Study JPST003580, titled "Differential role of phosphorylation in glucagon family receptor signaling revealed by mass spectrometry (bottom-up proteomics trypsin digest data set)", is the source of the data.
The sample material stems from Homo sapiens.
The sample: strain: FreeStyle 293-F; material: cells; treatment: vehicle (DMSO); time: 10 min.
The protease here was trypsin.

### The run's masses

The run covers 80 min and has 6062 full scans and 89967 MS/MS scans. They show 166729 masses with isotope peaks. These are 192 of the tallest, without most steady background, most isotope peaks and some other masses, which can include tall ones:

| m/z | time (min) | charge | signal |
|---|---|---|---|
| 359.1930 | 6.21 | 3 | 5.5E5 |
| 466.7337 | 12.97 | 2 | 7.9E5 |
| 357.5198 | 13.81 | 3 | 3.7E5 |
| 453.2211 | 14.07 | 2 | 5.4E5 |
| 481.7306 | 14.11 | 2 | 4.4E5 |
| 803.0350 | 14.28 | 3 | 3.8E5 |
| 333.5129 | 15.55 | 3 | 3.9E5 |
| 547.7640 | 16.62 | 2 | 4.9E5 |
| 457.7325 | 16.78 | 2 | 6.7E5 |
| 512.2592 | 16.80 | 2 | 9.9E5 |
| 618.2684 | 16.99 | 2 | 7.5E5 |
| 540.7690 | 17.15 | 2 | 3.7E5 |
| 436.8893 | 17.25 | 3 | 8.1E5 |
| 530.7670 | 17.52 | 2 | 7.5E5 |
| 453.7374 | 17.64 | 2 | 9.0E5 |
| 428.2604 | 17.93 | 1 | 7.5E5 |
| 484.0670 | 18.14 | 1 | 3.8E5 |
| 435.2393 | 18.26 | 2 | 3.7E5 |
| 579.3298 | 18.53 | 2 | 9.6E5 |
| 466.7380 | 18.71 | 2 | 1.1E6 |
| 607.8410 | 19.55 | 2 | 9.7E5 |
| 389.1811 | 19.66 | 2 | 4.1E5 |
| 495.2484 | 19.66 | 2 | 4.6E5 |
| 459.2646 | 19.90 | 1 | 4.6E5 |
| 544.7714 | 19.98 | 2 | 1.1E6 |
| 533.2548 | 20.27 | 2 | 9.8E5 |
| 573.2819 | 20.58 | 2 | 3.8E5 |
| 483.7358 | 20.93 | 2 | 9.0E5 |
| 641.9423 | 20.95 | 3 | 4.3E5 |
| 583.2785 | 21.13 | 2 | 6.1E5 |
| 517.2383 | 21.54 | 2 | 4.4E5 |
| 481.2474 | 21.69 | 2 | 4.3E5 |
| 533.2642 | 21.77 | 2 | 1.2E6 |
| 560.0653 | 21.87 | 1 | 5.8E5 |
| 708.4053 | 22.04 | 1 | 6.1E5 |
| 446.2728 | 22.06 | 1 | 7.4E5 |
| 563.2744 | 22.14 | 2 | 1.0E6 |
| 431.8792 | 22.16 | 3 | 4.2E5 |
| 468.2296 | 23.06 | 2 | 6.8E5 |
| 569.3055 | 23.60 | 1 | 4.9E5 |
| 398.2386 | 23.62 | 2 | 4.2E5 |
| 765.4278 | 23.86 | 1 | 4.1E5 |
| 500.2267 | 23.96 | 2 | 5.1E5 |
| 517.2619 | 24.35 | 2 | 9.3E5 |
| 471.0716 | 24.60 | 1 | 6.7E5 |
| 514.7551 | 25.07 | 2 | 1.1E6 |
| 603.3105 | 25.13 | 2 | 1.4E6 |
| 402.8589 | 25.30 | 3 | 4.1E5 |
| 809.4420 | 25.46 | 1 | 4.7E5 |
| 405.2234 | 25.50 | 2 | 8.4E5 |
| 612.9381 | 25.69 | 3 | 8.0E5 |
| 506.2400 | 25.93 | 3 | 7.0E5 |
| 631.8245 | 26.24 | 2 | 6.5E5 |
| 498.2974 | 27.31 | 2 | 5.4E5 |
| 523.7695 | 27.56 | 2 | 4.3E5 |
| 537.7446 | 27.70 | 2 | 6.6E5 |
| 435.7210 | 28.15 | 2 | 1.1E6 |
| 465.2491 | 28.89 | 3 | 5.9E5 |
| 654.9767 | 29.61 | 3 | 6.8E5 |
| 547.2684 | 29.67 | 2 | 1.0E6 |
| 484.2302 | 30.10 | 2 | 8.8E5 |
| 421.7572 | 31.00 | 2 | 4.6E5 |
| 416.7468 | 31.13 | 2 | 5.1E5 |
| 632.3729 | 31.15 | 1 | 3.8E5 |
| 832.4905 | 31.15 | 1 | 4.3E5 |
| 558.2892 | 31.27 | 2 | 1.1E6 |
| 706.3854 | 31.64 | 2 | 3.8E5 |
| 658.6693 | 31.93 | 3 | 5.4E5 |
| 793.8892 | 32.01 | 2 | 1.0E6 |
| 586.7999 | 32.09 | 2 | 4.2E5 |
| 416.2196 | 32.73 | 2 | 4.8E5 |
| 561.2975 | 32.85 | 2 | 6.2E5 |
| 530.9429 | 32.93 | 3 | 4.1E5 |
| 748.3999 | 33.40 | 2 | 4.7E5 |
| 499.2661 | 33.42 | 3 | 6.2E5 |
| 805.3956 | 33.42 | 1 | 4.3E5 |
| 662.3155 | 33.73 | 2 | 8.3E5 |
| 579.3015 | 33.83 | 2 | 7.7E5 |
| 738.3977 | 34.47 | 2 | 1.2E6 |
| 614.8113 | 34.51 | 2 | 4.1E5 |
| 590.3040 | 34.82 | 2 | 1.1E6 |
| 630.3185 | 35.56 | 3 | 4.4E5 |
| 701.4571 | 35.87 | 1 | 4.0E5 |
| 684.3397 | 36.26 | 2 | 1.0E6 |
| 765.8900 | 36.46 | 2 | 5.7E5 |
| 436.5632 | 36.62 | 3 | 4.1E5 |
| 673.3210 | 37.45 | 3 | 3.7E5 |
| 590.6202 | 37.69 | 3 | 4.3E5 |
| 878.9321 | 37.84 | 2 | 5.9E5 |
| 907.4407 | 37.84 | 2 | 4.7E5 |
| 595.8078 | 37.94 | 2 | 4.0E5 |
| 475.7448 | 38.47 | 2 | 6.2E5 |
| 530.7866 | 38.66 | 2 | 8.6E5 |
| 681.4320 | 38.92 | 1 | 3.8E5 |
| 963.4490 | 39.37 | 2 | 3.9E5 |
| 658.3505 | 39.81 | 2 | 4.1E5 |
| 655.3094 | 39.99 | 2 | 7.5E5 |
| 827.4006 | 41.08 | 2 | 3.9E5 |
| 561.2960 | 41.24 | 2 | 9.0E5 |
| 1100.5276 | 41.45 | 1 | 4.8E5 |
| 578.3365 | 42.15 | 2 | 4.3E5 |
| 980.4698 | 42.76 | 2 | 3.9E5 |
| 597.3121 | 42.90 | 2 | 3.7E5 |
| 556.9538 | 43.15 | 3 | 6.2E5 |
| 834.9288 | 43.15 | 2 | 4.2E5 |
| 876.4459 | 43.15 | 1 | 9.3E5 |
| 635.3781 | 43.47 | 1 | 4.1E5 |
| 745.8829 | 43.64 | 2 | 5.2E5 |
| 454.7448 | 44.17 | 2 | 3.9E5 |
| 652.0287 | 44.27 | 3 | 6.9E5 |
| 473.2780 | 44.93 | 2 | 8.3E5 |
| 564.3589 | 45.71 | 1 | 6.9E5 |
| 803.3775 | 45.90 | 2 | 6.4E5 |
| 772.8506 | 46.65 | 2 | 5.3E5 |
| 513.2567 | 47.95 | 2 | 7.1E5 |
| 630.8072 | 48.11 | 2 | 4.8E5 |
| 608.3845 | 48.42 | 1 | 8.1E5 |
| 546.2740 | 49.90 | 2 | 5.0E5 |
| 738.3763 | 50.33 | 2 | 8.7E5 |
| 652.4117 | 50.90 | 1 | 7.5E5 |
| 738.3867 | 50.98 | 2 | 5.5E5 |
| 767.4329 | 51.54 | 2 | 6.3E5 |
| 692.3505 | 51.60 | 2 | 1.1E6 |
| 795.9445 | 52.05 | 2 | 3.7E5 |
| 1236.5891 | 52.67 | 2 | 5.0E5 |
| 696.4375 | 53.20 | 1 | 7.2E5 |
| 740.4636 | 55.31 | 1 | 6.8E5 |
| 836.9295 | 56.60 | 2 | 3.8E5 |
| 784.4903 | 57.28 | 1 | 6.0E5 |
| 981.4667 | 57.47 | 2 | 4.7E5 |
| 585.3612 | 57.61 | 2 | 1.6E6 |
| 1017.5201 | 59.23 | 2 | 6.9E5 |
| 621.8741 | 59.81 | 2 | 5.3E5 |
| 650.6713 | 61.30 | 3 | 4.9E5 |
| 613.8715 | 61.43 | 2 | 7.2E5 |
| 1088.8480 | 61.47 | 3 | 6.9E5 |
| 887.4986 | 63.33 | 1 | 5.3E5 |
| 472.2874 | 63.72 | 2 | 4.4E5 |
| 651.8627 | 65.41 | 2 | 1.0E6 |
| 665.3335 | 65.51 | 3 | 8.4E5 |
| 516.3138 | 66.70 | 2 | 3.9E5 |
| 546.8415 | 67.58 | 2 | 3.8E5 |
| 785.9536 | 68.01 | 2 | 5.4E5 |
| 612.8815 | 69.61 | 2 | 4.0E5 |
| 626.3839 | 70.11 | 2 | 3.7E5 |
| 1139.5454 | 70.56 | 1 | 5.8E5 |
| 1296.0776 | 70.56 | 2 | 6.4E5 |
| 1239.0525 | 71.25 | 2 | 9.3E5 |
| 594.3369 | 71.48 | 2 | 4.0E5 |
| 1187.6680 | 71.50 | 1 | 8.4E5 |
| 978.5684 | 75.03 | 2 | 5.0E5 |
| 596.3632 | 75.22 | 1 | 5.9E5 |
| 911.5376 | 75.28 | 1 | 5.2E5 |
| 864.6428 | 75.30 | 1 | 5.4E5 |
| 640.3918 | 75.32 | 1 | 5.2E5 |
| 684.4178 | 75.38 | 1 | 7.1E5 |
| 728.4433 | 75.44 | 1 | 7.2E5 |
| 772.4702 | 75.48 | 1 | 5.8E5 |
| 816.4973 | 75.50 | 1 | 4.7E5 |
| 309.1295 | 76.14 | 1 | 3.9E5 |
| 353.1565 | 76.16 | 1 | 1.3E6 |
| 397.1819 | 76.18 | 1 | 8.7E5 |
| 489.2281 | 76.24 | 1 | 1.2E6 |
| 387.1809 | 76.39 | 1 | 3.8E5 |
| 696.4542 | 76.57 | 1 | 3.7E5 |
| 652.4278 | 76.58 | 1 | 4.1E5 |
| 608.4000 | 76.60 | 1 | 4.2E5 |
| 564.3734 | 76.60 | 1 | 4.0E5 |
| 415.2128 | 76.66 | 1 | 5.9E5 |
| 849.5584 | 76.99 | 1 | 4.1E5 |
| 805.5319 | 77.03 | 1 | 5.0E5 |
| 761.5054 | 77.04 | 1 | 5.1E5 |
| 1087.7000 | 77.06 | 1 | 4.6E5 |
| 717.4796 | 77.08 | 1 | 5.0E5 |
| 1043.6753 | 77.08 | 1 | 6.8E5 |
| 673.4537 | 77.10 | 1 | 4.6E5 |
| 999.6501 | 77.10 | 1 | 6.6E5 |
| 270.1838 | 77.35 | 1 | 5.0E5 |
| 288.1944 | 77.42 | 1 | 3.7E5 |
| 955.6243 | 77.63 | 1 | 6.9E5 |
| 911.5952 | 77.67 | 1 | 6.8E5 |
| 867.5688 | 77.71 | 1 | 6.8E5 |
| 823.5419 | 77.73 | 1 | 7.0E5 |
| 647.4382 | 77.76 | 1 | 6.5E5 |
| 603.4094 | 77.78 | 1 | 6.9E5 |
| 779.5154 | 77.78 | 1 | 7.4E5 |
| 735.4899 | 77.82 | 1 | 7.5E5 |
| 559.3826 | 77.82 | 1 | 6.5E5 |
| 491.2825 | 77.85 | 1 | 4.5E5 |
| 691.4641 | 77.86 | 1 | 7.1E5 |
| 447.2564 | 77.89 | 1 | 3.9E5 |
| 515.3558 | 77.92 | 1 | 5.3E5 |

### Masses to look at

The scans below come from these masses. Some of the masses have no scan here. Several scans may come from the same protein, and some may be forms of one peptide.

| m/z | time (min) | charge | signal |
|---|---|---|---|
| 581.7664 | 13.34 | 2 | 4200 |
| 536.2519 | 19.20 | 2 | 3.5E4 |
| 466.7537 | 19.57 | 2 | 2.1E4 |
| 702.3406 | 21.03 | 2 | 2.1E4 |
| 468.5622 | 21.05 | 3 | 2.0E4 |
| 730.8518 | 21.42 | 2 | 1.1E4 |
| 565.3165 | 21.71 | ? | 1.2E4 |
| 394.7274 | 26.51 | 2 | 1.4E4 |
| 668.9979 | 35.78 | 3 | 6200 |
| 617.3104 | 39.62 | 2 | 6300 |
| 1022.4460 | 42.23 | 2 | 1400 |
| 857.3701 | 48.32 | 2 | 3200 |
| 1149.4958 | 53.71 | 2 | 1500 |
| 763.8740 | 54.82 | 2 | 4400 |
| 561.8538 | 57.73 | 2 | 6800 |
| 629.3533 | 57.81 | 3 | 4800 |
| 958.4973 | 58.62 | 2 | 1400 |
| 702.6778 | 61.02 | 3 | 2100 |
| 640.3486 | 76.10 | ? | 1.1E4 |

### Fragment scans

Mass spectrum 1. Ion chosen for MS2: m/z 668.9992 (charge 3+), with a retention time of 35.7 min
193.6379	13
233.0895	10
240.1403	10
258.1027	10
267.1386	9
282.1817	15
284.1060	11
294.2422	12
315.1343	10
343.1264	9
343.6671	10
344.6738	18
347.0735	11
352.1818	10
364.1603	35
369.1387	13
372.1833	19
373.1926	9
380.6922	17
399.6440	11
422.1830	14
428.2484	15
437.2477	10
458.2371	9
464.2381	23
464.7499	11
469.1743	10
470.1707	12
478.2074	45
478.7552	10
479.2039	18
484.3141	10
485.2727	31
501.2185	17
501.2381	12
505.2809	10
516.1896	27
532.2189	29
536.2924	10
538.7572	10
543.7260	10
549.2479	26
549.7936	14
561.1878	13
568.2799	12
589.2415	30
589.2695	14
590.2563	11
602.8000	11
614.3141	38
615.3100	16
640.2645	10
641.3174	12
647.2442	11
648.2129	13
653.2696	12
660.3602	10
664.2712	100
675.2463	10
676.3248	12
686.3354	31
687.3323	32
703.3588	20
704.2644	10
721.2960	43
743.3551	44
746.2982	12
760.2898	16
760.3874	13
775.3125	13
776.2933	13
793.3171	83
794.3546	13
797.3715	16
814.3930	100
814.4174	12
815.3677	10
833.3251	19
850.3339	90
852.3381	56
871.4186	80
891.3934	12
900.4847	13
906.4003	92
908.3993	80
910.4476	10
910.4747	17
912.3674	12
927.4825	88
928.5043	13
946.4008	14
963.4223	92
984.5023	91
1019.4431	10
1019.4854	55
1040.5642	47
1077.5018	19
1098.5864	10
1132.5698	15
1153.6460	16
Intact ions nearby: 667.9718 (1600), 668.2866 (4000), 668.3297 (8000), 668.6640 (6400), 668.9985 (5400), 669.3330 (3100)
Possible sequences:
- VENLTEGAIYYFRVMAE - 35%
- something unlisted - 65%
Peak assignments: 686.3354: b6 | 743.3551: b7 | 797.3715: b8-NH3 | 814.3930: b8 | 910.4476: b9-NH3 | 927.4825: b9

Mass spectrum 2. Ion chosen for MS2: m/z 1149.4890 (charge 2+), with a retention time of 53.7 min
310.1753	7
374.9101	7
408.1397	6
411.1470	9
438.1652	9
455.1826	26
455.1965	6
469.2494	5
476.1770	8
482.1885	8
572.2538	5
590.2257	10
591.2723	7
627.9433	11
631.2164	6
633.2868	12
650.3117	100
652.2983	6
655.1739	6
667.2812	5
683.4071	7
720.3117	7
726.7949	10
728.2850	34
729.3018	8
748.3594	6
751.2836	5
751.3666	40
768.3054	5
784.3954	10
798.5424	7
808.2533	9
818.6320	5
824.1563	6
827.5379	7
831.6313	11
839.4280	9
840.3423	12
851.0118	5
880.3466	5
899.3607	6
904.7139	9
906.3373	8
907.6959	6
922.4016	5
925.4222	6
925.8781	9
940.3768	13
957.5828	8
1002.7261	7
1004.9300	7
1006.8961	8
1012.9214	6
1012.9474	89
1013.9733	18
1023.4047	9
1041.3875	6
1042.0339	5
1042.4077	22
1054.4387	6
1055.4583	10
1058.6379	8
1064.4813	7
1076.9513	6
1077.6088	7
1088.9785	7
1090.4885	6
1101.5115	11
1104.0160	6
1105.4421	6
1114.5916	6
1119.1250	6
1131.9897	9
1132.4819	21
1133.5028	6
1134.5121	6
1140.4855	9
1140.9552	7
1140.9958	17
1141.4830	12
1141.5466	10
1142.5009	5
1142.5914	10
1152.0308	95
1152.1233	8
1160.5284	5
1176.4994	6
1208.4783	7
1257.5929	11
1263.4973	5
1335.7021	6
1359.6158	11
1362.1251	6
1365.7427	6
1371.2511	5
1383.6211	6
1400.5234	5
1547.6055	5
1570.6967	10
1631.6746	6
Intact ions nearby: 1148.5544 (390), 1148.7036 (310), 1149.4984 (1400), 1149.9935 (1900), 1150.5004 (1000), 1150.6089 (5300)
Possible sequences:
- [+57.0215]-DTPENNPDTPFDFTPENYK - 35%
- something unlisted - 65%
Peak assignments: 310.1753: y2 | 482.1885: b4-H2O | 572.2538: y9-NH3 2+ | 633.2868: y5-NH3 | 650.3117: y5 | 728.2850: b6 | 751.3666: y6 | 940.3768: b8 | 1012.9474: y17 2+ | 1023.4047: b9-H2O | 1140.4855: p-H2O 2+ | 1140.9958: p-NH3 2+ | 1142.5009: y9-H2O | 1160.5284: y9 | 1257.5929: y10 | 1547.6055: b13 | 1570.6967: y13 | 1631.6746: b14-NH3

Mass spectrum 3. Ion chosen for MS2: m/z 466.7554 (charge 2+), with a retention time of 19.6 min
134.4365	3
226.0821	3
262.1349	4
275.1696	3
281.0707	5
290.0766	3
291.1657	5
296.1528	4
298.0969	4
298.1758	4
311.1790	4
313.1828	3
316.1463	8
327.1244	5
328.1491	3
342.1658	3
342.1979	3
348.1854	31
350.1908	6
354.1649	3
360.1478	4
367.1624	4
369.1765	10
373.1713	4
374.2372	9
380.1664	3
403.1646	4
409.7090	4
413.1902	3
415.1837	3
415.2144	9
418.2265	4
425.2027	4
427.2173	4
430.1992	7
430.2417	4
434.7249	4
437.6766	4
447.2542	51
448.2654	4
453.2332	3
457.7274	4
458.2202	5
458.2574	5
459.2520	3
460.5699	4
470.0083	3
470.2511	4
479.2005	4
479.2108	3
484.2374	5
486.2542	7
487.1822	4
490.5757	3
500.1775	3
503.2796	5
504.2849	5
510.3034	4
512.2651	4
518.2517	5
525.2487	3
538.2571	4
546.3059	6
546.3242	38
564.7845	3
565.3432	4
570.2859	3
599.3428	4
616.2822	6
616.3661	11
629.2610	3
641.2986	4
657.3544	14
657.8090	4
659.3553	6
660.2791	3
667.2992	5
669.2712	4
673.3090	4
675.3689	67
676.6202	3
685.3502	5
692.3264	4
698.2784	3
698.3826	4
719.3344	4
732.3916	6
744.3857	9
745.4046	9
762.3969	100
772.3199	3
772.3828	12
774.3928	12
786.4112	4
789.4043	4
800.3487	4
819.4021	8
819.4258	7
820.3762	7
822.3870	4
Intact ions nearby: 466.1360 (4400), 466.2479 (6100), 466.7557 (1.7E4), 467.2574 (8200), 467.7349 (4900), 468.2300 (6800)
Possible sequences:
- [+57.0215]-LSEVVGSGK - 75%
- something unlisted - 25%
Peak assignments: 291.1657: y3 | 348.1854: y4 | 369.1765: b3-H2O | 415.2144: int SEVV | 447.2542: y5 | 458.2574: a4 | 486.2542: b4 | 546.3242: y6 | 657.3544: y7-H2O | 675.3689: y7 | 744.3857: y8-H2O | 762.3969: y8

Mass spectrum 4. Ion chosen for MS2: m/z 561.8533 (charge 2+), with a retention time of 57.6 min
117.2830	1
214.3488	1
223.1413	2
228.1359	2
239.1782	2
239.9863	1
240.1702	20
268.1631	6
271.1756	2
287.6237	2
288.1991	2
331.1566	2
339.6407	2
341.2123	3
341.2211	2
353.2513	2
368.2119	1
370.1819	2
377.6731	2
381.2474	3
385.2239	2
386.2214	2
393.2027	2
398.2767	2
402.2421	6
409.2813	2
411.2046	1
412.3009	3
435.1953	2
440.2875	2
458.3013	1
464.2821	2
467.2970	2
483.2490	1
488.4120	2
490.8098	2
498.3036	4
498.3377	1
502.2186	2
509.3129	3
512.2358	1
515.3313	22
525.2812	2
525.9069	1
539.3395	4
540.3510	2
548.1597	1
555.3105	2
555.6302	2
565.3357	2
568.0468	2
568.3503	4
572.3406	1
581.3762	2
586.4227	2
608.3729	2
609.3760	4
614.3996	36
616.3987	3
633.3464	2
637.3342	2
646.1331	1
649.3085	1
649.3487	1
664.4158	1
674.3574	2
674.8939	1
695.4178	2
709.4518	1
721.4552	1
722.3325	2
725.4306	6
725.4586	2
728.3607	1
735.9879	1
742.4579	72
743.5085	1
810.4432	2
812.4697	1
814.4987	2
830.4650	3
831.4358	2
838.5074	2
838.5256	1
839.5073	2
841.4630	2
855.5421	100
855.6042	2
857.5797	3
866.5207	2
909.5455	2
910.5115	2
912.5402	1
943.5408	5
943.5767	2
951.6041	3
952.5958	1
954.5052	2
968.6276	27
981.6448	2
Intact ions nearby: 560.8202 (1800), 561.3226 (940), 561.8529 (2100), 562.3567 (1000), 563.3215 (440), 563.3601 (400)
Possible sequences: none found

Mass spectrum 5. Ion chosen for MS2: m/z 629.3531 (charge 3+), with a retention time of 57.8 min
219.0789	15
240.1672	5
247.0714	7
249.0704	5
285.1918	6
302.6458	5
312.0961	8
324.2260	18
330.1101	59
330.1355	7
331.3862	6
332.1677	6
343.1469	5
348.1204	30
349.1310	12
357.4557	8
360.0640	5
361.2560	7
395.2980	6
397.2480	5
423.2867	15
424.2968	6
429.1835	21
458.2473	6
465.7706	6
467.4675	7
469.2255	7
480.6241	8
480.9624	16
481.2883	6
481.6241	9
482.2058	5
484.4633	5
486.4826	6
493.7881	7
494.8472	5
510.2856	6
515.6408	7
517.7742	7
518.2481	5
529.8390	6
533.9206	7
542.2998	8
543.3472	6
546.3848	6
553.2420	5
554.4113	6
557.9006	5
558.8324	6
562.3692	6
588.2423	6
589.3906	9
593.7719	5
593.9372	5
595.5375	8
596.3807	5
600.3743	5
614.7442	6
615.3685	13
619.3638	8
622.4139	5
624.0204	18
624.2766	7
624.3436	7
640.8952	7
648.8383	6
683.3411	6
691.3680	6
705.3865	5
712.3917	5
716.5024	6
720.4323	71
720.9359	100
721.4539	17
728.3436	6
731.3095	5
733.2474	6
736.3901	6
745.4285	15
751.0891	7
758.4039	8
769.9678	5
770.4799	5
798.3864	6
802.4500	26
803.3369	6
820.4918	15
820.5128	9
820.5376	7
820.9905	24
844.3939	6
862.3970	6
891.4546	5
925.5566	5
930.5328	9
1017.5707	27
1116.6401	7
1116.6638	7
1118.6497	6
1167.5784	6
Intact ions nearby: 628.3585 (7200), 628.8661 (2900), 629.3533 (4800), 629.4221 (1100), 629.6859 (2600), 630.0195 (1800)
Possible sequences:
- DMTVPILVSK[+57.0215]PPVFTGK - 35%
- DMTVPILVSKPPVFTGK[+57.0215] - 15%
- something unlisted - 50%
Positional isomers that this scan does not fully resolve.
Peak assignments (best match): 219.0789: a2 | 247.0714: b2 | 324.2260: int PIL | 330.1101: b3-H2O | 348.1204: b3 | 429.1835: b4-H2O | 465.7706: y8 2+ | 542.2998: int PPVFT | 558.8324: y10 2+ | 615.3685: y11 2+ | 720.4323: y13 2+ | 720.9359: y13 2+ M+1 | 745.4285: y7 | 769.9678: y14 2+ | 820.4918: y15 2+ | 820.9905: y15 2+ M+1 | 930.5328: y8 | 1017.5707: y9 | 1116.6401: y10

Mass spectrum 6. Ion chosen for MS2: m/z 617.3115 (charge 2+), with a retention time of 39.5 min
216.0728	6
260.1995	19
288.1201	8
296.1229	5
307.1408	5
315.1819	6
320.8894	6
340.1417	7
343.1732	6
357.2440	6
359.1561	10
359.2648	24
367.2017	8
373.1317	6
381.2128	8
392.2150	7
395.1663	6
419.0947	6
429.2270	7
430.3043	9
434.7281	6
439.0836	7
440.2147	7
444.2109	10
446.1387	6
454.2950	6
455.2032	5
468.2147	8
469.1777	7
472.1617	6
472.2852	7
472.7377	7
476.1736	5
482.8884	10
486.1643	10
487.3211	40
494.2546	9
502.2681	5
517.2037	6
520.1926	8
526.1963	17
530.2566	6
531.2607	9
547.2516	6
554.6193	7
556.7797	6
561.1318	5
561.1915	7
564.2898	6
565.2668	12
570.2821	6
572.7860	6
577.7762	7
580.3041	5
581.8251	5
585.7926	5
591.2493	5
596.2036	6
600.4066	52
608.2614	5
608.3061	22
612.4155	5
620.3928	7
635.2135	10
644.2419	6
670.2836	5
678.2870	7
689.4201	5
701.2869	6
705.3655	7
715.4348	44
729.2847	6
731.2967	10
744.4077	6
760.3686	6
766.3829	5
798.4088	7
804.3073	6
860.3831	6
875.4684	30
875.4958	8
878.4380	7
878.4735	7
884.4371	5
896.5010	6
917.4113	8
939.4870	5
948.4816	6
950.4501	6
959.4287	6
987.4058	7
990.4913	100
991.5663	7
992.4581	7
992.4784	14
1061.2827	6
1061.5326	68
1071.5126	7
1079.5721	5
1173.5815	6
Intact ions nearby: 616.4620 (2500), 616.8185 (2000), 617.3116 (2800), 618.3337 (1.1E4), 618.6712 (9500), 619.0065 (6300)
Possible sequences:
- ATADC[+57.0215]DLGAVLK - 99%
Peak assignments: 260.1995: y2 | 288.1201: int TAD | 359.1561: b4 | 359.2648: y3 | 429.2270: y8-H2O 2+ | 430.3043: y4 | 487.3211: y5 | 531.2607: y10 2+ | 572.7860: y11-H2O 2+ | 600.4066: y6 | 608.3061: p-H2O 2+ | 715.4348: y7 | 729.2847: b7-H2O | 804.3073: b8 | 875.4684: y8 | 990.4913: y9 | 1061.5326: y10

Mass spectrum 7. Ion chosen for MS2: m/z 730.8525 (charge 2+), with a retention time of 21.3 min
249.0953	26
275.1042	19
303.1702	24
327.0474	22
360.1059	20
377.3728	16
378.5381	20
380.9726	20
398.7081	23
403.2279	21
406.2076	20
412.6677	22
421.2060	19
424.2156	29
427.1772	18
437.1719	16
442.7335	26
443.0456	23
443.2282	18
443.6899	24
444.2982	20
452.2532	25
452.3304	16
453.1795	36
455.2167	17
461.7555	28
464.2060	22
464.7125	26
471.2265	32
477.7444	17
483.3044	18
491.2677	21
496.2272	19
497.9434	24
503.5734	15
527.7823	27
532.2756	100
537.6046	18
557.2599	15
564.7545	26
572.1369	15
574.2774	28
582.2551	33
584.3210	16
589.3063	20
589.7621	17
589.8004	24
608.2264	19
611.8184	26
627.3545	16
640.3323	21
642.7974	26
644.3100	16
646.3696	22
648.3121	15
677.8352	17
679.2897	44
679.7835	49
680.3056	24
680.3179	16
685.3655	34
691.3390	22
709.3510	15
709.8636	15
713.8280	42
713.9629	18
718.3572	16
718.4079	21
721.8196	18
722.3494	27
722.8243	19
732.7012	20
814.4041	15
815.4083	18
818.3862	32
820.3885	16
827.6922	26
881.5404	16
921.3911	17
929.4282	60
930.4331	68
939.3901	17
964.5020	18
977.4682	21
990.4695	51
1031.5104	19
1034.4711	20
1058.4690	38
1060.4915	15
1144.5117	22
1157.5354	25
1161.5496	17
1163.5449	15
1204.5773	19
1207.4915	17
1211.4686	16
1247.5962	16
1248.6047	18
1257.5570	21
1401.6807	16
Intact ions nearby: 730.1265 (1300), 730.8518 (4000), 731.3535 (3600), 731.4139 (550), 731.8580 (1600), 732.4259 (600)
Possible sequences:
- RAGE[+57.0215]LTEDEVER - 30%
- [+57.0215]-RAGELTEDEVER - 15%
- something unlisted - 55%
Positional isomers that this scan does not fully resolve.
Peak assignments (best match): 403.2279: y3 | 471.2265: b4 | 532.2756: y4 | 584.3210: b5 | 685.3655: b6 | 814.4041: b7 | 929.4282: b8 | 930.4331: b8 M+1 | 990.4695: y8 | 1058.4690: b9 | 1157.5354: b10

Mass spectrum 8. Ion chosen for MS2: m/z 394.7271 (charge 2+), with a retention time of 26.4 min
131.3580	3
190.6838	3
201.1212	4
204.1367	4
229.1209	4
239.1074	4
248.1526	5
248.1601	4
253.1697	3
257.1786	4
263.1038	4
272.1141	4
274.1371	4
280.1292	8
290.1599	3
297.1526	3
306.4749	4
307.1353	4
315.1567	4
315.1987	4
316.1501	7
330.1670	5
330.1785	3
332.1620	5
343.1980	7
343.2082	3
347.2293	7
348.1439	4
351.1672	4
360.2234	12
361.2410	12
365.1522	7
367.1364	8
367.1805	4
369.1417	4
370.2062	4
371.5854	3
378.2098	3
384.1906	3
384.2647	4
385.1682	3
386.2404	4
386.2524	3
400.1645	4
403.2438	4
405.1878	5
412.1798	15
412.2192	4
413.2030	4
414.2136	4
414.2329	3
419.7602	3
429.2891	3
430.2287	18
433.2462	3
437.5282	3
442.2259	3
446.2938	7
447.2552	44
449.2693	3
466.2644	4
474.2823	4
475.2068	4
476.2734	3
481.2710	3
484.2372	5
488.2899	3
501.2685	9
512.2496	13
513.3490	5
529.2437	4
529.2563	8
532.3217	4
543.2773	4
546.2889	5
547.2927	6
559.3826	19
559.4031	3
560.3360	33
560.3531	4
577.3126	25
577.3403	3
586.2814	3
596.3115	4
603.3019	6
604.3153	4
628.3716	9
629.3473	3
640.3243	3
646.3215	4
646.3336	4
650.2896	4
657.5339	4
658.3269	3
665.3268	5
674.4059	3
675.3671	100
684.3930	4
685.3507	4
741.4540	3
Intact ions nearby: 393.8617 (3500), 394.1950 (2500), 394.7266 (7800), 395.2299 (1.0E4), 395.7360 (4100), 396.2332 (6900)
Possible sequences:
- [+57.0215]-GEVVSIK - 35%
- IDISNVK - 35%
- something unlisted - 30%
More than one peptide fits the precursor and some of the fragments.
Peak assignments (best match): 347.2293: y3 | 414.2329: a4 | 442.2259: b4 | 446.2938: y4 | 529.2563: b5 | 674.4059: y6

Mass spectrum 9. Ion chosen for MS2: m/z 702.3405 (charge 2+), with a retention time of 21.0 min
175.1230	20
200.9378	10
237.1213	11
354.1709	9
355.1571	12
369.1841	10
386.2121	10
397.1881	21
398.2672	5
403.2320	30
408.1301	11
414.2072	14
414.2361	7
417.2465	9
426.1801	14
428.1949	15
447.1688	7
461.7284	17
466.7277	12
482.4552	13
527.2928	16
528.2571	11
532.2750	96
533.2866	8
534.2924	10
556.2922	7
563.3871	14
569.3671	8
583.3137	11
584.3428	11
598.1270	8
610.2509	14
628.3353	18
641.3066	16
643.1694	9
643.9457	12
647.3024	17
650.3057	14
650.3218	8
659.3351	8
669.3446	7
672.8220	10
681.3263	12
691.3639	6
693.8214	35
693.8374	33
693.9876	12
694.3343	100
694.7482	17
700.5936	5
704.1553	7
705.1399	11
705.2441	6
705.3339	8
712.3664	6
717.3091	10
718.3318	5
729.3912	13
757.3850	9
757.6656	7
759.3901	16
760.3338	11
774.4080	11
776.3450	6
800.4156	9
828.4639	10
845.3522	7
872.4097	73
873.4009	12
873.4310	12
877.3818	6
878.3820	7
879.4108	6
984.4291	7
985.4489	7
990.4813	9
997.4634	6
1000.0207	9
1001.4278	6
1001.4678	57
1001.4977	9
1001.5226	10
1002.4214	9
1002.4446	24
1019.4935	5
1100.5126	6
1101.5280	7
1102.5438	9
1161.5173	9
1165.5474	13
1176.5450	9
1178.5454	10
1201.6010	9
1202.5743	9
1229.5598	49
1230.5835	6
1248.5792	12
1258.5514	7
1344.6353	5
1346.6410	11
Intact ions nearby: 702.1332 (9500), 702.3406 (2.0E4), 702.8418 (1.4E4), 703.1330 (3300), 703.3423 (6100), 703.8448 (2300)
Possible sequences:
- RAGELTEDEVER - 99%
Peak assignments: 386.2121: a4 | 397.1881: b4-NH3 | 403.2320: y3 | 414.2072: b4 | 428.1949: b8-NH3 2+ | 527.2928: b5 | 532.2750: y4 | 628.3353: b6 | 647.3024: y5 | 693.8214: p-NH3 2+ | 729.3912: a7 | 757.3850: b7 | 776.3450: y6 | 872.4097: b8 | 877.3818: y7 | 984.4291: b9-NH3 | 990.4813: y8 | 1001.4678: b9 | 1100.5126: b10 | 1176.5450: y10 | 1229.5598: b11

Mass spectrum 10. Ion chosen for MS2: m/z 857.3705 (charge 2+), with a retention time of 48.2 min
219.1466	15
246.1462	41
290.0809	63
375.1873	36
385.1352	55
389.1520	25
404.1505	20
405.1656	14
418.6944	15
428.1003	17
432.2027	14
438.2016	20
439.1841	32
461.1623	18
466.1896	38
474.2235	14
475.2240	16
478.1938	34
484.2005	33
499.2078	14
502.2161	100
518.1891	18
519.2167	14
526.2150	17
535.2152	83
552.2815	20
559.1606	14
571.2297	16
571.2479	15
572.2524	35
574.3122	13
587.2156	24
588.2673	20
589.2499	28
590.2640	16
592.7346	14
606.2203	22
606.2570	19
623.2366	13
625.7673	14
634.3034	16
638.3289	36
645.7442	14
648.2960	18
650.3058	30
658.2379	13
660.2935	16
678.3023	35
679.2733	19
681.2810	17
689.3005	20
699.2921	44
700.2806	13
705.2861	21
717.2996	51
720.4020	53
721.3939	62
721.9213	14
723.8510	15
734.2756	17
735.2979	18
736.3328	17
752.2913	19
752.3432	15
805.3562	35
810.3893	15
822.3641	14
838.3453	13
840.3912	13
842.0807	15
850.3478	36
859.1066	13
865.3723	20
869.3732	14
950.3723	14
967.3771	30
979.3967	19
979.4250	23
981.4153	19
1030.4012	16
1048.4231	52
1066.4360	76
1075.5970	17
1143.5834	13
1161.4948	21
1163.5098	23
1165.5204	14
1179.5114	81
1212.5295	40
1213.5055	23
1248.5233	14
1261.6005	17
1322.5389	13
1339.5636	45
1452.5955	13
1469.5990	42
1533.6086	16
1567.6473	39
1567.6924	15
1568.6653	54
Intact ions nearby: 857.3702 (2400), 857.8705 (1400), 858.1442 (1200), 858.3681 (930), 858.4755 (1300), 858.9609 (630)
Possible sequences:
- EGDTVSQFDSIC[+57.0215]EVQ - 99%
Peak assignments: 246.1462: y2 | 375.1873: y3 | 385.1352: b4-H2O | 478.1938: int SQFD | 484.2005: b5-H2O | 502.2161: b5 | 518.1891: y4-NH3 | 535.2152: y4 | 571.2297: b6-H2O | 589.2499: b6 | 648.2960: y5 | 699.2921: b7-H2O | 700.2806: b7-NH3 | 717.2996: b7 | 850.3478: y7 | 979.3967: b9 | 979.4250: y8-H2O | 1048.4231: b10-H2O | 1066.4360: b10 | 1161.4948: b11-H2O | 1179.5114: b11 | 1212.5295: y10 | 1322.5389: b12-NH3 | 1339.5636: b12 | 1567.6473: b14

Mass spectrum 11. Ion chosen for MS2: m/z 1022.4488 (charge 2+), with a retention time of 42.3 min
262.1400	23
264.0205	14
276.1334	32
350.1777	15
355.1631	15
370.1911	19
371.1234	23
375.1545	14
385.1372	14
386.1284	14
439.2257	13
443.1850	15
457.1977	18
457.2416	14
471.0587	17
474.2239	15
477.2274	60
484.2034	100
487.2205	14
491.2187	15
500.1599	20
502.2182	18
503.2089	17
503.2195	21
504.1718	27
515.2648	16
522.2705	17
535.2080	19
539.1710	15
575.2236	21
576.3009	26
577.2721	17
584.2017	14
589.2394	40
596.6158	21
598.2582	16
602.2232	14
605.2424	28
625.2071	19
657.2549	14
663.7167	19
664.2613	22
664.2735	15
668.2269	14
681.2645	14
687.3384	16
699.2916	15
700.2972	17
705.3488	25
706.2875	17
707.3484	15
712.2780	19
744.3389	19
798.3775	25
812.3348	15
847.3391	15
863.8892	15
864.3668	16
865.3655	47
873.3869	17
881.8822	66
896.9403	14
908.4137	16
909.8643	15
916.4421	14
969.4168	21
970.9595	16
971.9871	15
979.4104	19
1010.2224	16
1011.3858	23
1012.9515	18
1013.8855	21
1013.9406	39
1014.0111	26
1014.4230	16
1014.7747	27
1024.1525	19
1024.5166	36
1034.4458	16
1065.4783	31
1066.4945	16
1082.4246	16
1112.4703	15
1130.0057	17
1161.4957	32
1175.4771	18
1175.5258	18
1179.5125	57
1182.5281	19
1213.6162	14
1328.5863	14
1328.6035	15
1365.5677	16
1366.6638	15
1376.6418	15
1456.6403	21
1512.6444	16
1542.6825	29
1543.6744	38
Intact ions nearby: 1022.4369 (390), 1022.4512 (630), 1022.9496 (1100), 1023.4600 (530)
Against scan 10, this peptide measures about 330.16 Da heavier. Shared peaks include scan 10's b5, b6, b9 and b11. Shifted by that mass: that scan's y2 to 576.3009 (y5 here), y3 to 705.3488 (y6 here), y4 to 865.3655 (y7 here), y10 to 1542.6825 (y13 here).
Possible sequences:
- EGDTVSQFDSIC[+57.0215]EVQSDK - 99%
Peak assignments: 262.1400: y2 | 385.1372: b4-H2O | 477.2274: y4 | 484.2034: b5-H2O | 502.2182: b5 | 576.3009: y5 | 589.2394: b6 | 687.3384: y6-H2O | 699.2916: b7-H2O | 705.3488: y6 | 847.3391: b8-NH3 | 864.3668: b8 | 865.3655: y7 | 979.4104: b9 | 1013.9406: p-NH3 2+ | 1065.4783: y9 | 1161.4957: b11-H2O | 1179.5125: b11 | 1542.6825: y13 | 1543.6744: y13 M+1

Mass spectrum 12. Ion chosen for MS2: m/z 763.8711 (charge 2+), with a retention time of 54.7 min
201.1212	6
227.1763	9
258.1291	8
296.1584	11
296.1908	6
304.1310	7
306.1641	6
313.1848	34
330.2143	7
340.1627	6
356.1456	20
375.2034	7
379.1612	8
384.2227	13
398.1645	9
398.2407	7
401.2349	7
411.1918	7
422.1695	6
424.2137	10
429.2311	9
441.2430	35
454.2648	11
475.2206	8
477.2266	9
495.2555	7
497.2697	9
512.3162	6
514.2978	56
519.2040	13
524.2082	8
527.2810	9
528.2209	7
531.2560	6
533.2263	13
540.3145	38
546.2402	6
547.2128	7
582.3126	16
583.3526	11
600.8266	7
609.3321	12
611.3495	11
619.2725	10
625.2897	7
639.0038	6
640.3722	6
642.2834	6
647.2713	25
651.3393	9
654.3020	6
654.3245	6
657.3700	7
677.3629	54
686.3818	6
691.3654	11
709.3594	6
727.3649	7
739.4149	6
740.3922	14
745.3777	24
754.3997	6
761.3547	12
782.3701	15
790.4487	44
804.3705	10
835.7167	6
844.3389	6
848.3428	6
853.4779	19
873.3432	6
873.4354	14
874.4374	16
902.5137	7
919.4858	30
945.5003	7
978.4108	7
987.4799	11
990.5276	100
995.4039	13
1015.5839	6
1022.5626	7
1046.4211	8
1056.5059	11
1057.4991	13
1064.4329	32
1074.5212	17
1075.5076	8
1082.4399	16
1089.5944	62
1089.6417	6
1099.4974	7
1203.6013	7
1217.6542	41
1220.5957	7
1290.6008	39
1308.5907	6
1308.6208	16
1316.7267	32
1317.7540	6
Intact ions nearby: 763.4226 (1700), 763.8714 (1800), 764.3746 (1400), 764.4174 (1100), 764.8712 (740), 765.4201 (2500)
Possible sequences:
- LLPEEYQGGSFSIS - 90%
Peak assignments: 201.1212: y2-H2O | 227.1763: b2 | 306.1641: y3 | 582.3126: b5 | 654.3020: y7 | 727.3649: b6-H2O | 745.3777: b6 | 782.3701: y8 | 873.4354: b7 | 874.4374: b7 M+1 | 987.4799: b9 | 1056.5059: b10-H2O | 1057.4991: b10-NH3 | 1074.5212: b10 | 1290.6008: b12-H2O | 1308.6208: b12

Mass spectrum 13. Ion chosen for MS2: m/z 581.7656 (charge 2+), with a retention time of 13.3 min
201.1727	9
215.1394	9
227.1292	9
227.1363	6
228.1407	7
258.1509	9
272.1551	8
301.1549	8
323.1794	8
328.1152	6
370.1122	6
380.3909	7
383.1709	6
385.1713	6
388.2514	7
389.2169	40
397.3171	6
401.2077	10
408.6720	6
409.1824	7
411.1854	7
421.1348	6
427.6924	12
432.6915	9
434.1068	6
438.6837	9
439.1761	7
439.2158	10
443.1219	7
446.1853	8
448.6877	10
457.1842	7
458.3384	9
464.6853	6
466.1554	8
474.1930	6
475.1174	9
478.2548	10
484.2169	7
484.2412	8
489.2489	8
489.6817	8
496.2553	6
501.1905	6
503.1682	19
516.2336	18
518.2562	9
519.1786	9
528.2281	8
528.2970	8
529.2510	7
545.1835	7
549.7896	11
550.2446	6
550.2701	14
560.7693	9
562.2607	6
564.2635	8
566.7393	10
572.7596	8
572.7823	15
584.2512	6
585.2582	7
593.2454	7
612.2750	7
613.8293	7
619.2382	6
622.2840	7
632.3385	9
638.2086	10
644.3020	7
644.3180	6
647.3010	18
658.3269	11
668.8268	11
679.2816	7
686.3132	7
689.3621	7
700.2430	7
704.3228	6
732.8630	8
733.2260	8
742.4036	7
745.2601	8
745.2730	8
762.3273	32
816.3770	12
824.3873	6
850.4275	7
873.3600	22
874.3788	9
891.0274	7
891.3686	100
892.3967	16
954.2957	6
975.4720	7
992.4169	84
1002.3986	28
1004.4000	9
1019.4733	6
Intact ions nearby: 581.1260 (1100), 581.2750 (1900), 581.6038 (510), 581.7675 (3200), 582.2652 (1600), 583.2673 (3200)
Possible sequences:
- [+57.0215]-LTEDEEGNAK - 85%
- something unlisted - 15%
Peak assignments: 272.1551: b2 | 389.2169: y4 | 401.2077: b3 | 446.1853: y8 2+ | 516.2336: b4 | 518.2562: y5 | 572.7596: p-H2O 2+ | 647.3010: y6 | 762.3273: y7 | 873.3600: y8-H2O | 891.3686: y8 | 992.4169: y9

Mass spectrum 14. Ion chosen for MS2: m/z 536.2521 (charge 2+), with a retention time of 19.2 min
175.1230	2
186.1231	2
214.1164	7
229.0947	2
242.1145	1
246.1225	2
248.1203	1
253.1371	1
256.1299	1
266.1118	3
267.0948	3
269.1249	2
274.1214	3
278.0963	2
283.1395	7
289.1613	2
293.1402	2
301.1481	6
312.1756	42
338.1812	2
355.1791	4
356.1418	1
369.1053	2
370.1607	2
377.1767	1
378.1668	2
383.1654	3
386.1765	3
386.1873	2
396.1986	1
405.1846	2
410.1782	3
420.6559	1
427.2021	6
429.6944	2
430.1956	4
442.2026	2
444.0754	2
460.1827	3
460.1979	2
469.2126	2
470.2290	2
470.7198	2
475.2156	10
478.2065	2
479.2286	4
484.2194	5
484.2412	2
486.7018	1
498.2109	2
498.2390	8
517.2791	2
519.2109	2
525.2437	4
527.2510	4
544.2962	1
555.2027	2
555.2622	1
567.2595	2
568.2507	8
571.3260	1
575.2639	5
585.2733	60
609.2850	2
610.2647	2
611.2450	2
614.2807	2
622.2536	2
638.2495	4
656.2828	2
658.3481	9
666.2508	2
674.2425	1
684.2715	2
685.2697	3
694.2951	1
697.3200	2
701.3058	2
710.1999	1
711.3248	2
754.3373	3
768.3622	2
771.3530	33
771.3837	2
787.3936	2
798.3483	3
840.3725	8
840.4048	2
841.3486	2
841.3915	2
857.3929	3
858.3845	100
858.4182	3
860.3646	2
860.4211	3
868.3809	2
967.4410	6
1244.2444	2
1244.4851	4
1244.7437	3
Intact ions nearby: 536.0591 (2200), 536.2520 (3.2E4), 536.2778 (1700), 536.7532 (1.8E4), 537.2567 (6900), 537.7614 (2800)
Possible sequences:
- NVSWSADHR - 99%
Peak assignments: 186.1231: a2 | 214.1164: b2 | 283.1395: b3-H2O | 293.1402: y5 2+ | 301.1481: b3 | 312.1756: y2 | 377.1767: y6-H2O 2+ | 386.1765: y6 2+ | 410.1782: y3-NH3 | 427.2021: y3 | 429.6944: y7 2+ | 460.1827: int WSAD | 469.2126: b4-H2O | 470.2290: y8-H2O 2+ | 470.7198: y8-NH3 2+ | 479.2286: y8 2+ | 498.2390: y4 | 527.2510: p-H2O 2+ | 567.2595: y5-H2O | 568.2507: y5-NH3 | 585.2733: y5 | 754.3373: y6-NH3 | 771.3530: y6 | 840.3725: y7-H2O | 841.3486: y7-NH3 | 858.3845: y7

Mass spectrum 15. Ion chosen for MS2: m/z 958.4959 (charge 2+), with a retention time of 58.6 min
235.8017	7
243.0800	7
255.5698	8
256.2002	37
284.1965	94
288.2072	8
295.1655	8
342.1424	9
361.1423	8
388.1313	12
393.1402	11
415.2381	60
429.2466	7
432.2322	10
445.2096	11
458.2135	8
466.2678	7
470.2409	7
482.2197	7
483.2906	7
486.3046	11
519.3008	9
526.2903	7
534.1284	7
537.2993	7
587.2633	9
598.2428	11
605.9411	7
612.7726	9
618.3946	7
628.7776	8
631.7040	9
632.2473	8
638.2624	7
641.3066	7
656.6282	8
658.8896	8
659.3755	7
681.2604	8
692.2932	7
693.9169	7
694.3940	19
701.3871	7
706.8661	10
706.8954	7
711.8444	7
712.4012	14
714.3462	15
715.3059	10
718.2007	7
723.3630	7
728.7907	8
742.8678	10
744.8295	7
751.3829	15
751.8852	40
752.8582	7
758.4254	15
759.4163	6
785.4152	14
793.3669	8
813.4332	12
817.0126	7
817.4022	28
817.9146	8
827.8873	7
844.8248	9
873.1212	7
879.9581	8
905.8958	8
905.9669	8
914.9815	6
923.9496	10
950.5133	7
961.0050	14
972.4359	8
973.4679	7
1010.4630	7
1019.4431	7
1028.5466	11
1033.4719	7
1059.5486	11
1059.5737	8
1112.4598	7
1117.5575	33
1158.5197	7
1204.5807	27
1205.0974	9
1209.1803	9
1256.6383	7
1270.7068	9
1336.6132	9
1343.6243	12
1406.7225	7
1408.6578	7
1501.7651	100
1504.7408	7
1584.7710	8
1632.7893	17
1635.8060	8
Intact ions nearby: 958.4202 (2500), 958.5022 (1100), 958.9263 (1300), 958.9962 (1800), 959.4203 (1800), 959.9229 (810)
Possible sequences:
- [+57.0215]-ILMPSLSPTMEEGNIVK - 40%
- something unlisted - 60%
Peak assignments: 256.2002: a2 | 284.1965: b2 | 415.2381: b3 | 659.3755: y6 | 694.3940: b6-H2O | 712.4012: b6 | 742.8678: y14-NH3 2+ | 751.3829: y14 2+ | 1117.5575: y10 | 1204.5807: y11 | 1501.7651: y14 | 1632.7893: y15

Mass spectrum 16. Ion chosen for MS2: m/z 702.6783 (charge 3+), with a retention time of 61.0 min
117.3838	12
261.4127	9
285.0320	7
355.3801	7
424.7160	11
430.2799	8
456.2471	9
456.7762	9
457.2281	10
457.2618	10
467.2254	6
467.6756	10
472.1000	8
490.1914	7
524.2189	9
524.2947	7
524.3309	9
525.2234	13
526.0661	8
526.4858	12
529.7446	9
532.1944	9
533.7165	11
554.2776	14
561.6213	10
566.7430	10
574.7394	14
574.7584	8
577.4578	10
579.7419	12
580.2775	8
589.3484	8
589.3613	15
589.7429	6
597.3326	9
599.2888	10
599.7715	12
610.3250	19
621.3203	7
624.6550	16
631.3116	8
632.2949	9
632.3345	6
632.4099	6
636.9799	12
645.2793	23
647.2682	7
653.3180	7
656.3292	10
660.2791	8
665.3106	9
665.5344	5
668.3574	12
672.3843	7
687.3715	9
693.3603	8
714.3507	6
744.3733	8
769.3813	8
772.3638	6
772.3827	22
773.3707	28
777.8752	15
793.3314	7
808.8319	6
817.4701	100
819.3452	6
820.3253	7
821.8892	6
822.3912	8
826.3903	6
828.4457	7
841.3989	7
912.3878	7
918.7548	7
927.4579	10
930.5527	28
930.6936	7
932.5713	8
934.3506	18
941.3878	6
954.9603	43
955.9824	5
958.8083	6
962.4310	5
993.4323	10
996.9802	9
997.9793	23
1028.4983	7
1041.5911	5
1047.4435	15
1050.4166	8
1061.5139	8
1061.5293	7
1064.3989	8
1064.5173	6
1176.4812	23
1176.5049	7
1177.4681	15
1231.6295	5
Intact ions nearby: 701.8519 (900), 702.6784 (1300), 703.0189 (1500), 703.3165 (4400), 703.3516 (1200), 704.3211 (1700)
Possible sequences:
- IPH[+57.0215]FGYC[+57.0215]DEIDLTELVK - 25%
- [+57.0215]-IPHFGYC[+57.0215]DEIDLTELVK - 10%
- something unlisted - 65%
Positional isomers that this scan does not fully resolve.
Peak assignments (best match): 456.7762: y8-H2O 2+ | 457.2618: y8-NH3 2+ | 524.2189: b8 2+ | 579.7419: b9-H2O 2+ | 589.3613: y5 | 645.2793: b10 2+ | 772.3827: b6 | 777.8752: y13 2+ | 817.4701: y7 | 930.5527: y8 | 996.9802: y16 2+ | 1041.5911: y9-H2O | 1047.4435: b8 | 1176.4812: b9

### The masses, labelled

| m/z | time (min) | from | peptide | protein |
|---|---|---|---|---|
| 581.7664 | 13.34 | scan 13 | [+57.0215]-LTEDEEGNAK | PDHX |
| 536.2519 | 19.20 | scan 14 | NVSWSADHR | DBT |
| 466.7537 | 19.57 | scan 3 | [+57.0215]-LSEVVGSGK (uncertain) | DBT, if the peptide is right |
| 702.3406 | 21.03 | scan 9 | RAGELTEDEVER | RPS18 |
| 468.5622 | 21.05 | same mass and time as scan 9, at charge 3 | RAGELTEDEVER | RPS18 |
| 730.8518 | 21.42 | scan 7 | RAGE[+57.0215]LTEDEVER (only a guess) | RPS18, if the peptide is right |
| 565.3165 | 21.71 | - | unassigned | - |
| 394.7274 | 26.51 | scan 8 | [+57.0215]-GEVVSIK (only a guess) | TTN, if the peptide is right |
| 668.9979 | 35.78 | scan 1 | VENLTEGAIYYFRVMAE (only a guess) | TTN, if the peptide is right |
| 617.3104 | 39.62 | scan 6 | ATADC[+57.0215]DLGAVLK | PDHX |
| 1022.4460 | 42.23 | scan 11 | EGDTVSQFDSIC[+57.0215]EVQSDK | DBT |
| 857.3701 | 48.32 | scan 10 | EGDTVSQFDSIC[+57.0215]EVQ | DBT |
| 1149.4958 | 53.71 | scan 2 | [+57.0215]-DTPENNPDTPFDFTPENYK (only a guess) | NDUFV2, if the peptide is right |
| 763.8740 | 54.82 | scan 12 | LLPEEYQGGSFSIS | PDHX |
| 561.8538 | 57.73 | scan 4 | unassigned | - |
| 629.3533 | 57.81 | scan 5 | DMTVPILVSK[+57.0215]PPVFTGK (only a guess) | DBT, if the peptide is right |
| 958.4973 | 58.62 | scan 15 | [+57.0215]-ILMPSLSPTMEEGNIVK (only a guess) | PDHX, if the peptide is right |
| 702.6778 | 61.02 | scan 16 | IPH[+57.0215]FGYC[+57.0215]DEIDLTELVK (only a guess) | DBT, if the peptide is right |
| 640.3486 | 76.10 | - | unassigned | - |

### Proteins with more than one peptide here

- Scans 6, 12 and 13: 3 peptides of Pyruvate dehydrogenase protein X component, mitochondrial (PDHX, O00330). These scans cover residues 303-314, 405-418 and 451-460 of its 501 residues. Scan 15 may belong here too.
- Scans 10, 11 and 14: 3 peptides of Lipoamide acyltransferase component of branched-chain alpha-keto acid dehydrogenase complex, mitochondrial (DBT, P11182). These scans cover residues 88-105 and 445-453 of its 482 residues. Scans 3, 5 and 16 may belong here too.